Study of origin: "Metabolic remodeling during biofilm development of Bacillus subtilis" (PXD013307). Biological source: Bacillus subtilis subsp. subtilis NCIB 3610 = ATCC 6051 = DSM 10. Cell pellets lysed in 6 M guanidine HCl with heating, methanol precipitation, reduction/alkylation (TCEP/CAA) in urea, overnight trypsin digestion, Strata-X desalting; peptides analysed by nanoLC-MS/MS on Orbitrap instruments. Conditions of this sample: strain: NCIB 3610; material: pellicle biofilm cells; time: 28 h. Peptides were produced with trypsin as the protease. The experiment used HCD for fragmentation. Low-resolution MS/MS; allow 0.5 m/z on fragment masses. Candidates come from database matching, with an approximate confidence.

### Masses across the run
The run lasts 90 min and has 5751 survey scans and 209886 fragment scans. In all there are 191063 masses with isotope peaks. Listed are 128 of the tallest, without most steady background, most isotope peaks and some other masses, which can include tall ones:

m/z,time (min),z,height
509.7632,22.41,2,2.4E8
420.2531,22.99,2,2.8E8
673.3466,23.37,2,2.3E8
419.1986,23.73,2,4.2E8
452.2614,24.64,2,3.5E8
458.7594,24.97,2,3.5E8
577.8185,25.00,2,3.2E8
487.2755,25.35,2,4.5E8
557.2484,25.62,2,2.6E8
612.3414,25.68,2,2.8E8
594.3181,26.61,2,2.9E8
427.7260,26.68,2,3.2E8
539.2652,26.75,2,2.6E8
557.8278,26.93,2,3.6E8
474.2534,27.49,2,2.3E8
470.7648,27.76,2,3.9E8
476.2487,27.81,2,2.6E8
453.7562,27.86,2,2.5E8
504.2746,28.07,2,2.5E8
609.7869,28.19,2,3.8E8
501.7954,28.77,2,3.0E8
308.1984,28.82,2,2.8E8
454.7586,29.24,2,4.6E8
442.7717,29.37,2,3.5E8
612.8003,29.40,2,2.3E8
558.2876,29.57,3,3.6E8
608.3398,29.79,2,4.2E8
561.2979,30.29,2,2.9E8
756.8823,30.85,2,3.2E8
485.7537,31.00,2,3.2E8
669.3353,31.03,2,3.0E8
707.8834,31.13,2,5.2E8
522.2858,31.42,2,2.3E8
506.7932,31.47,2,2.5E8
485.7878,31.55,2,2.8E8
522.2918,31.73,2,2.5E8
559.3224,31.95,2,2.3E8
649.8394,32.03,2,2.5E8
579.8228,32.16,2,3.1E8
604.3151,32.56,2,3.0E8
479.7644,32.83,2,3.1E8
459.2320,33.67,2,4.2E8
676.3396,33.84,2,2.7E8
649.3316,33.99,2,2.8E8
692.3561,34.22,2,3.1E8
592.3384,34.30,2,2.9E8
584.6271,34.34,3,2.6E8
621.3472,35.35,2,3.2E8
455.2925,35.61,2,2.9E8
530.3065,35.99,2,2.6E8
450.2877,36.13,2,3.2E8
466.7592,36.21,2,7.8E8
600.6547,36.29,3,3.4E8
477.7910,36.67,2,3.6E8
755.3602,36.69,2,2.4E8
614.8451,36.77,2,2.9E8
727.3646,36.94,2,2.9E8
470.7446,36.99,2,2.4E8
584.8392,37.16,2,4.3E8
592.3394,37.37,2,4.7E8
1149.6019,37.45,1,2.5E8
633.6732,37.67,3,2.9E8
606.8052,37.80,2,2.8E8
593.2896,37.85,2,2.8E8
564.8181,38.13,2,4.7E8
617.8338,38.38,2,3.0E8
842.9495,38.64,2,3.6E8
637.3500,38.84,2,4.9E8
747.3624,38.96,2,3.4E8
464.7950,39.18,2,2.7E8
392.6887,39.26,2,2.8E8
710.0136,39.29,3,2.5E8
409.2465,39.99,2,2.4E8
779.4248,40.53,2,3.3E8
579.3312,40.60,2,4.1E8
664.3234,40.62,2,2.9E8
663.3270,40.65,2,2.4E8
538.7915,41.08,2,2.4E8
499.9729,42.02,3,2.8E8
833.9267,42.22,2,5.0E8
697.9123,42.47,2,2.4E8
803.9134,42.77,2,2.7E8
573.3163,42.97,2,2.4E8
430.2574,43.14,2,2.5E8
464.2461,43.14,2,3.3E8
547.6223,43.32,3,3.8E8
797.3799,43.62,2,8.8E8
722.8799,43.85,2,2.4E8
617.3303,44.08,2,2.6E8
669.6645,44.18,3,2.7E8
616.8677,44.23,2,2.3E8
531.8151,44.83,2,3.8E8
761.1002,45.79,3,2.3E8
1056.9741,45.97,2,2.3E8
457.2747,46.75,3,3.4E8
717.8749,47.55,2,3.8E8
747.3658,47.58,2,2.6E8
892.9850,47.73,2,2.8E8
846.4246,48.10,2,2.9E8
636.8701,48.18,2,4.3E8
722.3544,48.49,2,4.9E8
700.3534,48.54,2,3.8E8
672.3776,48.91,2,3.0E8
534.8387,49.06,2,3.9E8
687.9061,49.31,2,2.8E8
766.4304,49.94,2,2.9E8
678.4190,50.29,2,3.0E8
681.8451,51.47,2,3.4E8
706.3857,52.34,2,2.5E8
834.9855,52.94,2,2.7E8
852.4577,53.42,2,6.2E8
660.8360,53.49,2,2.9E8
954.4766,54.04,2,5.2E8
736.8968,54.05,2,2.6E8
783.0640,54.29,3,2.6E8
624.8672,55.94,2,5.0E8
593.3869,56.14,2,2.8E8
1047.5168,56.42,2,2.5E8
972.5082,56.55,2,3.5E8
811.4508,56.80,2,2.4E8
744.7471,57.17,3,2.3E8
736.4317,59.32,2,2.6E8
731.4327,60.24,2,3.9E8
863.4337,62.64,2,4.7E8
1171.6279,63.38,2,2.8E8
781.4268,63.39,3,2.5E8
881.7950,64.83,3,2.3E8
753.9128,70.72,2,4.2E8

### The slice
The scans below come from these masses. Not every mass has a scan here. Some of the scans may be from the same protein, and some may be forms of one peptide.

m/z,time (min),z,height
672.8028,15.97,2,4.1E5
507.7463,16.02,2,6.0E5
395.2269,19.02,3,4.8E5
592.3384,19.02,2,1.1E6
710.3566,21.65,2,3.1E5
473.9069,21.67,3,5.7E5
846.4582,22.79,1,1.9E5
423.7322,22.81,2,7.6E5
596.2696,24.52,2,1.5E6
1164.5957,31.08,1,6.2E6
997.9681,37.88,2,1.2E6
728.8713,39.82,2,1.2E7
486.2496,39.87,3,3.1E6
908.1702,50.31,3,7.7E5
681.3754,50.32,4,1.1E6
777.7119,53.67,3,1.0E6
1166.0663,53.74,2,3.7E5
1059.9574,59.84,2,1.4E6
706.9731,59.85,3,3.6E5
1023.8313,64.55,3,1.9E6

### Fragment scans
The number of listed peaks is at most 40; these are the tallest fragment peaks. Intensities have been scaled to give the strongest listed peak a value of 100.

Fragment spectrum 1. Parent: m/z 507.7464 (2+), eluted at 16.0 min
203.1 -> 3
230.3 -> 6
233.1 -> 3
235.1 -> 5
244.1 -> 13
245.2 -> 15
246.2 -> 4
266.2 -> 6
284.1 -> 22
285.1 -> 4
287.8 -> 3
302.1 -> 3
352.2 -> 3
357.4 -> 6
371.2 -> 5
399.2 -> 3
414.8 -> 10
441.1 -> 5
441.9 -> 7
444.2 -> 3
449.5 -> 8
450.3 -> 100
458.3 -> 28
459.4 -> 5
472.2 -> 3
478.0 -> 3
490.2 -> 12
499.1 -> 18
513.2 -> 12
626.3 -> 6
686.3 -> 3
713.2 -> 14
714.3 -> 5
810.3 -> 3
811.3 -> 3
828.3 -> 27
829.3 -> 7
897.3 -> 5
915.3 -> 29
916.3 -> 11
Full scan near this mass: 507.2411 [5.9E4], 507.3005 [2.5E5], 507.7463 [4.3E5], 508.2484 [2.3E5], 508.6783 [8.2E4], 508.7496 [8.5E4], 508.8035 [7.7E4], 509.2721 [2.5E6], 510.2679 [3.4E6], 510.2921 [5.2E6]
Interpretation: VSDSINDHK (very strong)
Source protein: Polyketide synthase PksL (pksL, Q05470)
Marked peaks: y2 284.1 | y3 399.2 | y4 513.2 | y5 626.3 | y7 828.3 | y7²⁺ 414.8 | y8 915.3 | y8²⁺ 458.3 | b3 302.1 | y2-H2O 266.2 | y7-H2O 810.3 | y7-NH3 811.3 | y8-H2O 897.3 | b4-H2O 371.2 | y6 or b7-H2O 713.2 | y7 13C 829.3 | y8 13C 916.3

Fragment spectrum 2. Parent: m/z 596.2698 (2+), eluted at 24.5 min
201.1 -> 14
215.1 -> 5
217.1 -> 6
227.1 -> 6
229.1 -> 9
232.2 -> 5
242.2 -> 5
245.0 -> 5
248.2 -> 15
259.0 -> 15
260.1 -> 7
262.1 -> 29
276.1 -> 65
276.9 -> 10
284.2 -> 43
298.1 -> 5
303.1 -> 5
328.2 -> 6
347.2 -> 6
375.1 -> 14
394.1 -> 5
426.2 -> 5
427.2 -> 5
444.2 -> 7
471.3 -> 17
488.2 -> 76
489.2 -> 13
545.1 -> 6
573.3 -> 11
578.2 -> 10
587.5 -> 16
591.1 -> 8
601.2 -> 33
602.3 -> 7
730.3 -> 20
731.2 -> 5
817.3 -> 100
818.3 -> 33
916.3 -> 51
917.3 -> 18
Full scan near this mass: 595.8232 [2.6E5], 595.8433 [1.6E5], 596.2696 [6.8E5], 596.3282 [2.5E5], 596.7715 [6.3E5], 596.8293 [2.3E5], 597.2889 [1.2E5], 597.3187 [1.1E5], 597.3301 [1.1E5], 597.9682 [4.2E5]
Interpretation: DC[Carbamidomethyl]VSEIPESR (very strong)
Source protein: Polyketide synthase PksL (pksL, Q05470)
Marked peaks: y2 262.1 | y4 488.2 | y5 601.2 | y6 730.3 | y7 817.3 | y8 916.3 | b2 276.1 | b3 375.1 | b5 591.1 | y2-NH3 245.0 | b5-H2O 573.3 | prec-H2O²⁺ 587.5 | y4 13C 489.2 | y5 13C 602.3 | y6 13C 731.2 | y7 13C 818.3 | y8 13C 917.3

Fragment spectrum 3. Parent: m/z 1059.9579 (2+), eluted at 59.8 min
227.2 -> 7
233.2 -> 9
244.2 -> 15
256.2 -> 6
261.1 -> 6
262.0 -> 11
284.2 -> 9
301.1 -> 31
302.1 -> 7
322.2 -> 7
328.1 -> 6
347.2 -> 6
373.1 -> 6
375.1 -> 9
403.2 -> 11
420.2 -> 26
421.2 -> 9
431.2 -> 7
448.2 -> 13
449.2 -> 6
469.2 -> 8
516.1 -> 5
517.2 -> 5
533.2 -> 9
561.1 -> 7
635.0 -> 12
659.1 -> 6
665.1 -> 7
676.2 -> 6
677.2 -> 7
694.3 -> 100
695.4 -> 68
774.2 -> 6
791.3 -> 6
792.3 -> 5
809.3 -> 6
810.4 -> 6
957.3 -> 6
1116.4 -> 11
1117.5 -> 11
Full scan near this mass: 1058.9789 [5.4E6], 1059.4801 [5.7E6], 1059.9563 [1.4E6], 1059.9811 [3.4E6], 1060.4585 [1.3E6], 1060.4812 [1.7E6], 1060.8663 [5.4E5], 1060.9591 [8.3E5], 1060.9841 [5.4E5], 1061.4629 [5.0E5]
Interpretation: WGGFIDDPDC[Carbamidomethyl]FDPQFFR (very strong)
Source protein: Polyketide synthase PksL (pksL, Q05470)
Marked peaks: y2 322.2 | y3 469.2 | y5 694.3 | y6 809.3 | y8 1116.4 | b2 244.2 | b3 301.1 | b4 448.2 | b5 561.1 | b6 676.2 | b7 791.3 | a4 420.2 | a5 533.2

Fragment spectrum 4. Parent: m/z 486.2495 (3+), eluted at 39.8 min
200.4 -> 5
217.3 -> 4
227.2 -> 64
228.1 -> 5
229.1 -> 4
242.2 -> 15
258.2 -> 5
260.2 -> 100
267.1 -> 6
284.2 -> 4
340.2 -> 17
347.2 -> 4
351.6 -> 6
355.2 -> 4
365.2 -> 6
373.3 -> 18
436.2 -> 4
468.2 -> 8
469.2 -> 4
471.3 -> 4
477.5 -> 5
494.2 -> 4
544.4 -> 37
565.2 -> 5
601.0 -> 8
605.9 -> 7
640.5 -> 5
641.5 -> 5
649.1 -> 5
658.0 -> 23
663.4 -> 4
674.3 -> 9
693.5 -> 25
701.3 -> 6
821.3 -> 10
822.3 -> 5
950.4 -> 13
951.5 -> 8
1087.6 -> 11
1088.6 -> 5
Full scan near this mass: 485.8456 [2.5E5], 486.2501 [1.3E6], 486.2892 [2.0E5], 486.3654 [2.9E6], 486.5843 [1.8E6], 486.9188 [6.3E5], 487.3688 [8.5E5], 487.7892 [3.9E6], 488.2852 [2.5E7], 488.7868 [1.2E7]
Interpretation: AANIHEFWNNLK (very strong)
Source protein: Polyketide synthase PksL (pksL, Q05470)
Marked peaks: y2 260.2 | y5 674.3 | y6 821.3 | y7 950.4 | y8 1087.6 | y8²⁺ 544.4 | y9²⁺ 601.0 | y10²⁺ 658.0 | y11²⁺ 693.5 | y2-H2O 242.2 | y6 13C 822.3 | y7 13C 951.5 | y8 13C 1088.6

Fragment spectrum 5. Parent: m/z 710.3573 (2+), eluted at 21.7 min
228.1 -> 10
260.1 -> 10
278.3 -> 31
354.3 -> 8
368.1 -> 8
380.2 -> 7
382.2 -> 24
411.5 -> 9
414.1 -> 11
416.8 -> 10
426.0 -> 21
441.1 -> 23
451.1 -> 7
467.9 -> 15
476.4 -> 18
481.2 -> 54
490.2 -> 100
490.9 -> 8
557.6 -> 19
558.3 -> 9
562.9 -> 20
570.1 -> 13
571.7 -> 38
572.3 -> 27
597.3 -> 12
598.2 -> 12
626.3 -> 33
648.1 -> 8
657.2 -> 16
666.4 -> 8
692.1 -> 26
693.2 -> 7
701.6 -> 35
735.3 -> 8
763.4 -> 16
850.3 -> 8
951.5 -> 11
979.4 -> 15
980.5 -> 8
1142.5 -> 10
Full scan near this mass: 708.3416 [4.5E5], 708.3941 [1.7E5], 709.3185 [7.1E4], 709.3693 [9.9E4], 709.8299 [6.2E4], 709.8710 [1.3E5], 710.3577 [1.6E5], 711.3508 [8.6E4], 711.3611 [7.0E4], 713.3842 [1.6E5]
Interpretation: RQELVHSEYMK (very strong)
Source protein: Polyketide synthase PksL (pksL, Q05470)
Marked peaks: y2 278.3 | y3 441.1 | y4 570.1 | y5 657.2 | b3 414.1 | b5 626.3 | b6 763.4 | b6²⁺ 382.2 | b7 850.3 | b8 979.4 | b8²⁺ 490.2 | b9 1142.5 | b9²⁺ 571.7 | y2-H2O 260.1 | a8 951.5 | prec-H2O²⁺ 701.6 | b8 13C 980.5

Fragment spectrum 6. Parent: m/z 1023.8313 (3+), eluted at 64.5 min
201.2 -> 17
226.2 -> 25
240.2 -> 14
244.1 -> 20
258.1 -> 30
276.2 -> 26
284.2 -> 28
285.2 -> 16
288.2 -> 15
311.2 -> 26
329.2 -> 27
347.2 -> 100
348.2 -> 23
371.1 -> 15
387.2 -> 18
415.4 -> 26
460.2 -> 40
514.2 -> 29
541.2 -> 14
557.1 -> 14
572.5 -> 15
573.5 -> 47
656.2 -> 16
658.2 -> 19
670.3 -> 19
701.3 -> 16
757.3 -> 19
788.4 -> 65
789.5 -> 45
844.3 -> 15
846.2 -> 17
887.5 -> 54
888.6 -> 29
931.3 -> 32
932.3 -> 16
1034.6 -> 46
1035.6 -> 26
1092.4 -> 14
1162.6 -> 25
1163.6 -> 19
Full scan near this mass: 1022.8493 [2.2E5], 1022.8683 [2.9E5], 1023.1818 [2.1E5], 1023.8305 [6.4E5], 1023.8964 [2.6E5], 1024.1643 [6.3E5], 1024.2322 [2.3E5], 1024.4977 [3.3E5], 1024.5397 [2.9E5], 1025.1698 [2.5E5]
Interpretation: DKPADMVSSPVNSYSEAEQFVSQLIAEK (very strong)
Source protein: Polyketide synthase PksL (pksL, Q05470)
Marked peaks: y2 276.2 | y3 347.2 | y4 460.2 | y6 701.3 | y7 788.4 | y8 887.5 | y9 1034.6 | y10 1162.6 | b2 244.1 | b6 658.2 | b7 757.3 | b8 844.3 | b9 931.3 | b20²⁺ 1092.4 | y2-H2O 258.1 | y8 13C 888.6 | b9 13C 932.3 | y9 13C 1035.6 | y10 13C 1163.6

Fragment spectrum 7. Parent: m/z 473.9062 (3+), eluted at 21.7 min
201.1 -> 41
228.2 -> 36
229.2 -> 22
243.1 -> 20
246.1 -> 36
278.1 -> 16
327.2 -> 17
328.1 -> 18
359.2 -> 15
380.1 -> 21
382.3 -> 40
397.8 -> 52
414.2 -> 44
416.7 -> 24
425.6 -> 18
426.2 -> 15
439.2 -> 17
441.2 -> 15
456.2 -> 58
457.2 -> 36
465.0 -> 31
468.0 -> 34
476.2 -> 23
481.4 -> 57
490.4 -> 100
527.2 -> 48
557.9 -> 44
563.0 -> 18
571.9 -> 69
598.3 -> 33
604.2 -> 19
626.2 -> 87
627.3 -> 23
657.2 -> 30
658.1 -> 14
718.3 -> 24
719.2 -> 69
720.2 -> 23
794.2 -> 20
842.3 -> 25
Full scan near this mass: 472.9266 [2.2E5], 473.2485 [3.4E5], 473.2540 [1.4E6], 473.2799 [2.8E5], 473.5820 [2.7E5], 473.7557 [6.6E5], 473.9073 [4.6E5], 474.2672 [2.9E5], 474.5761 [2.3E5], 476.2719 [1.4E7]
The same neutral mass as scan 5, in a different charge state and at about the same time. Shared peaks include scan 5's b3, b5, b6²⁺, b8²⁺, b9²⁺, y2, y3 and y5.
Interpretation: RQELVHSEYMK (very strong)
Source protein: Polyketide synthase PksL (pksL, Q05470)
Marked peaks: y2 278.1 | y3 441.2 | y5 657.2 | y6 794.2 | y6²⁺ 397.8 | b3 414.2 | b4 527.2 | b5 626.2 | b6²⁺ 382.3 | b8²⁺ 490.4 | b8³⁺ 327.2 | b9²⁺ 571.9 | b7-H2O²⁺ 416.7 | b9-H2O²⁺ 563.0 | b7²⁺ or b10³⁺ 425.6 | prec-H2O³⁺ 468.0 | b5 13C 627.3 | y5 13C 658.1

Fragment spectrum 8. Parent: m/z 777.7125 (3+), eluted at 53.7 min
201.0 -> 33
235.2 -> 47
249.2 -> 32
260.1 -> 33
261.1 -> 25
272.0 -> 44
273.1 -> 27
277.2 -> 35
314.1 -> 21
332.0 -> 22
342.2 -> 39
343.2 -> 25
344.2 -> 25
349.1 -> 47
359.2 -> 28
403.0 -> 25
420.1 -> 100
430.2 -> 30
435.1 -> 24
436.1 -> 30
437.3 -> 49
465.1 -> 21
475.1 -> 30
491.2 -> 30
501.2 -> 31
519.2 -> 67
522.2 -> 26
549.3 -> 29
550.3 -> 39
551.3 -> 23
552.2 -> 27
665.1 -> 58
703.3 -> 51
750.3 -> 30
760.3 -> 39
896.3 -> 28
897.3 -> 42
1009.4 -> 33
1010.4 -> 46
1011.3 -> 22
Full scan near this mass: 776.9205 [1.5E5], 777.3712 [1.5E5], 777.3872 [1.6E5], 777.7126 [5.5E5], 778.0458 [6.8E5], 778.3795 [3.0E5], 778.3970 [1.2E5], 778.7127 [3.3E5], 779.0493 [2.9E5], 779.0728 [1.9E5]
Interpretation: ADMHADSPAIFEETLDLSQIK (strong)
Source protein: Polyketide synthase PksL (pksL, Q05470)
Marked peaks: y2 260.1 | y4 475.1 | y6 703.3 | b9 896.3 | b10 1009.4

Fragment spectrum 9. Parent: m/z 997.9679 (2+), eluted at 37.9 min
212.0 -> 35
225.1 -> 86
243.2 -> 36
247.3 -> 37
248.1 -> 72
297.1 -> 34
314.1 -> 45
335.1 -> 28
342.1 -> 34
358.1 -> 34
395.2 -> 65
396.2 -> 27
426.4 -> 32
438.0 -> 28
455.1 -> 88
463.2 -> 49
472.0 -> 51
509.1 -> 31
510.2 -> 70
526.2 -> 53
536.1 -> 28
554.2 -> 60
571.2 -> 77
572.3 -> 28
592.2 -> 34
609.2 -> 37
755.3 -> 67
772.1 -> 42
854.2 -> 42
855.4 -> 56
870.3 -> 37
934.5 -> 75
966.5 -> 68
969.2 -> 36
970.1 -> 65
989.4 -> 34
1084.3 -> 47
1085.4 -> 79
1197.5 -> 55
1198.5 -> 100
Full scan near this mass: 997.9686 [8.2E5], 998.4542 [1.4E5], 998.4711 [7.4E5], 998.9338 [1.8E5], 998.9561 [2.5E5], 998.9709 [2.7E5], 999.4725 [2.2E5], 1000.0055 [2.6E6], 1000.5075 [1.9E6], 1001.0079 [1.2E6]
Interpretation: ASAQNVVQLDDVYEQC[Carbamidomethyl]R (very strong)
Source protein: Polyketide synthase PksL (pksL, Q05470)
Marked peaks: y2 335.1 | y3 463.2 | y4 592.2 | y5 755.3 | y6 854.2 | y8 1084.3 | y9 1197.5 | b4 358.1 | b5 472.0 | b6 571.2 | b3-H2O 212.0 | b5-NH3 455.1 | b6-NH3 554.2 | b6 13C 572.3

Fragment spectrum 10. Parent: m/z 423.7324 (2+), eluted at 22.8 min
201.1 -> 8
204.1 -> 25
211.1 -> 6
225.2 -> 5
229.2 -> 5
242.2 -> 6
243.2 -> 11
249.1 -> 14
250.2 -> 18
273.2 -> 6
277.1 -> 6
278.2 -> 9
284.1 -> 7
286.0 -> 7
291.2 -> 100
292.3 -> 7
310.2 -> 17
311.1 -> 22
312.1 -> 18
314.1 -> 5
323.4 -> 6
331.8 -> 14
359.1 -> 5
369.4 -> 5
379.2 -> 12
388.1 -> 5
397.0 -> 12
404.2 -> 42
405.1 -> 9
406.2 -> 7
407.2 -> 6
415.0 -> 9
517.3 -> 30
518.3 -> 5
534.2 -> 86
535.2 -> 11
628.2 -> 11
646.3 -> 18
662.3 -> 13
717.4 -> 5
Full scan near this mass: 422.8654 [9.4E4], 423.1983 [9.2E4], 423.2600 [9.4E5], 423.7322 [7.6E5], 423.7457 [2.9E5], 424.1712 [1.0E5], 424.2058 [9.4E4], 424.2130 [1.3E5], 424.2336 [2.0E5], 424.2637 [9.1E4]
Interpretation: EAELISGK (strong)
Source protein: Polyketide synthase PksL (pksL, Q05470)
Marked peaks: y2 204.1 | y3 291.2 | y4 404.2 | y5 517.3 | y6 646.3 | y7 717.4 | y7²⁺ 359.1 | b2 201.1 | y3-H2O 273.2 | y5-H2O²⁺ 250.2 | prec-H2O²⁺ 415.0 | y4 13C 405.1 | y5 13C 518.3

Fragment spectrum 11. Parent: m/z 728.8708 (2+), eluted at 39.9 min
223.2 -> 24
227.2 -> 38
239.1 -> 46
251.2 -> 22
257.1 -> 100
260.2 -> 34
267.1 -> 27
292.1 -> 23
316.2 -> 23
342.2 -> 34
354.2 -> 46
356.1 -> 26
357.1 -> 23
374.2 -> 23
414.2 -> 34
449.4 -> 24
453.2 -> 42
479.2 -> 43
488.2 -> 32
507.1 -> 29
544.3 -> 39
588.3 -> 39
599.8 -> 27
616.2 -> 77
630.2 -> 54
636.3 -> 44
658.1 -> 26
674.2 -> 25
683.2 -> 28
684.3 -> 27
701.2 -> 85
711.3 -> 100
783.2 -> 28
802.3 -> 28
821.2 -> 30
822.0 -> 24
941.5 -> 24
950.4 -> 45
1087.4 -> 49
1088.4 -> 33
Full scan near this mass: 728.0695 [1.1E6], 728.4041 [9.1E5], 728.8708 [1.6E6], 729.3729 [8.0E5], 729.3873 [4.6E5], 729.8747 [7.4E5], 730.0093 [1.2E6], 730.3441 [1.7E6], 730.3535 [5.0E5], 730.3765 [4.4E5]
Same neutral mass as scan 4, in a different charge state and at about the same time. The peaks in common include that scan's y2, y5, y7, y8, y8²⁺ and y10²⁺.
Interpretation: AANIHEFWNNLK (very strong)
Source protein: Polyketide synthase PksL (pksL, Q05470)
Marked peaks: y2 260.2 | y3 374.2 | y4 488.2 | y5 674.2 | y7 950.4 | y8 1087.4 | y8²⁺ 544.3 | y10²⁺ 658.1 | b3 257.1 | b5 507.1 | b6 636.3 | b7 783.2 | y3-H2O 356.1 | b3-H2O 239.1 | a4 342.2 | y8 13C 1088.4

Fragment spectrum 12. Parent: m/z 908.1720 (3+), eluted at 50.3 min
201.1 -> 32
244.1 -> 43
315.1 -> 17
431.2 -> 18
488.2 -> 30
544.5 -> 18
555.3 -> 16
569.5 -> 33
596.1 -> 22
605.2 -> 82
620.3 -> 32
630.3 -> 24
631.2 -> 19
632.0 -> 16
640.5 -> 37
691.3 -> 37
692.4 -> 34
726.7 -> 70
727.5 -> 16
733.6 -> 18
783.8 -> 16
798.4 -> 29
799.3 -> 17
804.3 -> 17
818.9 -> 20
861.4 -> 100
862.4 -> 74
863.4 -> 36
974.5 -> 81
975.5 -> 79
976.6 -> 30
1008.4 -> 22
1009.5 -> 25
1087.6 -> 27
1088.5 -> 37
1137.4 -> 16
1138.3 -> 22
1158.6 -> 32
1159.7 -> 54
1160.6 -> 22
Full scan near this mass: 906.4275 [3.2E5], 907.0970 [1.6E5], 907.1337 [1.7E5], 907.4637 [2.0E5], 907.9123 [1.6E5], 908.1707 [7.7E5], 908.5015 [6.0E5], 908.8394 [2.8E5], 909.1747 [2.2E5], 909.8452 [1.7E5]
Interpretation: TVEGSRPAPIEAAGDIAIIGLAGRYPK (very strong)
Source protein: Polyketide synthase PksL (pksL, Q05470)
Marked peaks: y2 244.1 | y5 620.3 | y6 691.3 | y7 804.3 | y8 861.4 | y8²⁺ 431.2 | y9 974.5 | y9²⁺ 488.2 | y10 1087.6 | y10²⁺ 544.5 | y11 1158.6 | b2 201.1 | b6 630.3 | b8 798.4 | b10 1008.4 | b11 1137.4 | b11²⁺ 569.5 | b12²⁺ 605.2 | b13²⁺ 640.5 | b15²⁺ 726.7 | b8 13C 799.3

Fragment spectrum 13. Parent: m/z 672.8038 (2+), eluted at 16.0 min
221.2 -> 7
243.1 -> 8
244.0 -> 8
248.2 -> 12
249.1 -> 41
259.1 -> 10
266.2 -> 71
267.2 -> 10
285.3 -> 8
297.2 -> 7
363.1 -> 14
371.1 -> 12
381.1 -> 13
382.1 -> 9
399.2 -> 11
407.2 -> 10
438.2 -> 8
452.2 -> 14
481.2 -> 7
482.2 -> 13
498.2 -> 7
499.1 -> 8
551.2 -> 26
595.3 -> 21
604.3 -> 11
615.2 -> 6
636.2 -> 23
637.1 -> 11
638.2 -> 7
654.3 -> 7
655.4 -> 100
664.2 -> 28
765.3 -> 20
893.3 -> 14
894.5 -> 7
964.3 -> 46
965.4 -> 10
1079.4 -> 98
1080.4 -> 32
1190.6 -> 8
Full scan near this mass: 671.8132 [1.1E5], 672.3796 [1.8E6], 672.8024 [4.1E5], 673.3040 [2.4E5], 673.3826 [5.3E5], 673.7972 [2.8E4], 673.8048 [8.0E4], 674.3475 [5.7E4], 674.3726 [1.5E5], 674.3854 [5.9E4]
Interpretation: HQDAQETQMTR (very strong)
Source protein: Polyketide synthase PksL (pksL, Q05470)
Marked peaks: y3 407.2 | y5 636.2 | y6 765.3 | y7 893.3 | y8 964.3 | y9 1079.4 | y10²⁺ 604.3 | b2 266.2 | b3 381.1 | b4 452.2 | y2-NH3 259.1 | y7-H2O²⁺ 438.2 | y10-NH3 1190.6 | y10-H2O²⁺ 595.3 | b2-H2O 248.2 | b2-NH3 249.1 | b3-H2O 363.1 | y5 13C 637.1 | y7 13C 894.5 | y8 13C 965.4 | y9 13C 1080.4

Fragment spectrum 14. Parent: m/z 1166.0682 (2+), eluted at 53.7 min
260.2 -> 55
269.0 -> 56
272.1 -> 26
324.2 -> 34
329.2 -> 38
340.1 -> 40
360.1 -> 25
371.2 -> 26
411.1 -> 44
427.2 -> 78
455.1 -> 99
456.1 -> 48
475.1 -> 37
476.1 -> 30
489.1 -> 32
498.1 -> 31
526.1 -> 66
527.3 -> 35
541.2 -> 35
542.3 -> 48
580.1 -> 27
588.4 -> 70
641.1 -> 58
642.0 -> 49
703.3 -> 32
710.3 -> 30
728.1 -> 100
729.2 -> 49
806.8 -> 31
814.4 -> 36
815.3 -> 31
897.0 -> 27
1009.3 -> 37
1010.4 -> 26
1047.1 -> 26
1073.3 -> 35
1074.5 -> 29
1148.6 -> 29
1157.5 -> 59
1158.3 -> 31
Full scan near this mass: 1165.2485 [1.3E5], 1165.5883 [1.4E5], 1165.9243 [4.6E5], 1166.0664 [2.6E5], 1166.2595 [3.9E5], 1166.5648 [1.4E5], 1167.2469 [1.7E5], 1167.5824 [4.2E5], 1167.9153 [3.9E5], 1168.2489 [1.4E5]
Same neutral mass as scan 8, at another charge and at about the same time. Shared peaks include that scan's b10, y2, y4 and y6.
Interpretation: ADMHADSPAIFEETLDLSQIK (very strong)
Source protein: Polyketide synthase PksL (pksL, Q05470)
Marked peaks: y2 260.2 | y4 475.1 | y6 703.3 | b4 455.1 | b5 526.1 | b6 641.1 | b7 728.1 | b10 1009.3 | y3-NH3 371.2 | b7-H2O 710.3 | a5 498.1 | y5 or y10²⁺ 588.4 | b7 13C 729.2 | b10 13C 1010.4

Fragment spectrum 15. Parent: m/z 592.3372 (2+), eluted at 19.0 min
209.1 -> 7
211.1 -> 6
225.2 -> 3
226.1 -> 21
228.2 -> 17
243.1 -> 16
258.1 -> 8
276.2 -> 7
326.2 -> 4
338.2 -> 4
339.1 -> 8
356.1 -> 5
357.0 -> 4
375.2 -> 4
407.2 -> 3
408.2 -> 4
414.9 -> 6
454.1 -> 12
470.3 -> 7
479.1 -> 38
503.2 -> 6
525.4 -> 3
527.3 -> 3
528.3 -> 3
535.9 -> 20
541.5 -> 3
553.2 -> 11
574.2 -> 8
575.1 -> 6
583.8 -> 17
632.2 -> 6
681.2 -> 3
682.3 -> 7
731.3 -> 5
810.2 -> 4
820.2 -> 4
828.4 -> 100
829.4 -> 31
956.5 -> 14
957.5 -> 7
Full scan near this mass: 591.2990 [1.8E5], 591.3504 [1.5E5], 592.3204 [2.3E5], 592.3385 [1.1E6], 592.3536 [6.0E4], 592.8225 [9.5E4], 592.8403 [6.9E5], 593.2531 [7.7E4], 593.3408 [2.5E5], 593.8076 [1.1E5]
Interpretation: INKPVEQVEK (very strong)
Source protein: Polyketide synthase PksL (pksL, Q05470)
Marked peaks: y2 276.2 | y3 375.2 | y4 503.2 | y5 632.2 | y6 731.3 | y7 828.4 | y7²⁺ 414.9 | y8 956.5 | y8²⁺ 479.1 | y9²⁺ 535.9 | b2 228.2 | b3 356.1 | b6 681.2 | y2-H2O 258.1 | y7-H2O 810.2 | b2-NH3 211.1 | b3-H2O 338.2 | b3-NH3 339.1 | y7 13C 829.4 | y8 13C 957.5

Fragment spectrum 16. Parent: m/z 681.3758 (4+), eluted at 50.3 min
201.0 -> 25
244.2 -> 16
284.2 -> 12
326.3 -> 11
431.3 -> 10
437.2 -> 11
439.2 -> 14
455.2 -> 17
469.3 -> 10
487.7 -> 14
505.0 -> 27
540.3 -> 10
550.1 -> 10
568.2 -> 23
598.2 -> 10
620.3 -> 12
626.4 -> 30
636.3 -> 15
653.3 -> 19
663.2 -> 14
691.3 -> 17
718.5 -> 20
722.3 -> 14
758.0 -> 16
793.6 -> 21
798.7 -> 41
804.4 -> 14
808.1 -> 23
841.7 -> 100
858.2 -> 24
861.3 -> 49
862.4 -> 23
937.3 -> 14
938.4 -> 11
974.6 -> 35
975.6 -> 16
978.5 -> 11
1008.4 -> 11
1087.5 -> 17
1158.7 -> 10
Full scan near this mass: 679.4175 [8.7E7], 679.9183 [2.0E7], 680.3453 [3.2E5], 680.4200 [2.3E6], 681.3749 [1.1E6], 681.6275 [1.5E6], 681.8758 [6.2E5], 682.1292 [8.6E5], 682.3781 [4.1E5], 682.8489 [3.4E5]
Same neutral mass as scan 12, in a different charge state and at about the same time. Recurring here: that scan's y5, y6, y7, y8, y8²⁺, y9, y9²⁺ and y10.
Interpretation: TVEGSRPAPIEAAGDIAIIGLAGRYPK (very strong)
Source protein: Polyketide synthase PksL (pksL, Q05470)
Marked peaks: y2 244.2 | y5 620.3 | y6 691.3 | y7 804.4 | y8 861.3 | y8²⁺ 431.3 | y9 974.6 | y9²⁺ 487.7 | y10 1087.5 | y14²⁺ 722.3 | y15²⁺ 758.0 | y16²⁺ 793.6 | y17²⁺ 858.2 | y24³⁺ 798.7 | y25³⁺ 841.7 | b2 201.0 | b10 1008.4 | b10²⁺ 505.0 | y12²⁺ or y19-H2O³⁺ 636.3 | y11 or b24²⁺ 1158.7 | y8 13C 862.4 | y9 13C 975.6

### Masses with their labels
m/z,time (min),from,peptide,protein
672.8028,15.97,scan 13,HQDAQETQMTR,pksL
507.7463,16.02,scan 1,VSDSINDHK,pksL
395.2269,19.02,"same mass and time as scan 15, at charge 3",INKPVEQVEK,pksL
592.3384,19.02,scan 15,INKPVEQVEK,pksL
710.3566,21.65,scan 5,RQELVHSEYMK,pksL
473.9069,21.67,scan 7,RQELVHSEYMK,pksL
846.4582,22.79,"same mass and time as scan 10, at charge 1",EAELISGK,pksL
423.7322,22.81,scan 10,EAELISGK,pksL
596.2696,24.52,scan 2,DC[Carbamidomethyl]VSEIPESR,pksL
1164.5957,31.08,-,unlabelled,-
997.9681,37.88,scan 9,ASAQNVVQLDDVYEQC[Carbamidomethyl]R,pksL
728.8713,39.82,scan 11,AANIHEFWNNLK,pksL
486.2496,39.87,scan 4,AANIHEFWNNLK,pksL
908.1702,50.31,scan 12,TVEGSRPAPIEAAGDIAIIGLAGRYPK,pksL
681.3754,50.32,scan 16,TVEGSRPAPIEAAGDIAIIGLAGRYPK,pksL
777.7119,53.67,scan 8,ADMHADSPAIFEETLDLSQIK,pksL
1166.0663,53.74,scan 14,ADMHADSPAIFEETLDLSQIK,pksL
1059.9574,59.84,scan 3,WGGFIDDPDC[Carbamidomethyl]FDPQFFR,pksL
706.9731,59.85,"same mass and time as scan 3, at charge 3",WGGFIDDPDC[Carbamidomethyl]FDPQFFR,pksL
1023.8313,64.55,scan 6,DKPADMVSSPVNSYSEAEQFVSQLIAEK,pksL

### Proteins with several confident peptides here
- Scans 1, 2, 3, 4, 5, 6, 7, 8, 9, 10, 11, 12, 13, 14, 15 and 16: 12 peptides of Polyketide synthase PksL (pksL, Q05470). These scans cover residues 114-162, 281-299, 306-343, 412-459, 463-472 and 492-508 of its 4538 residues.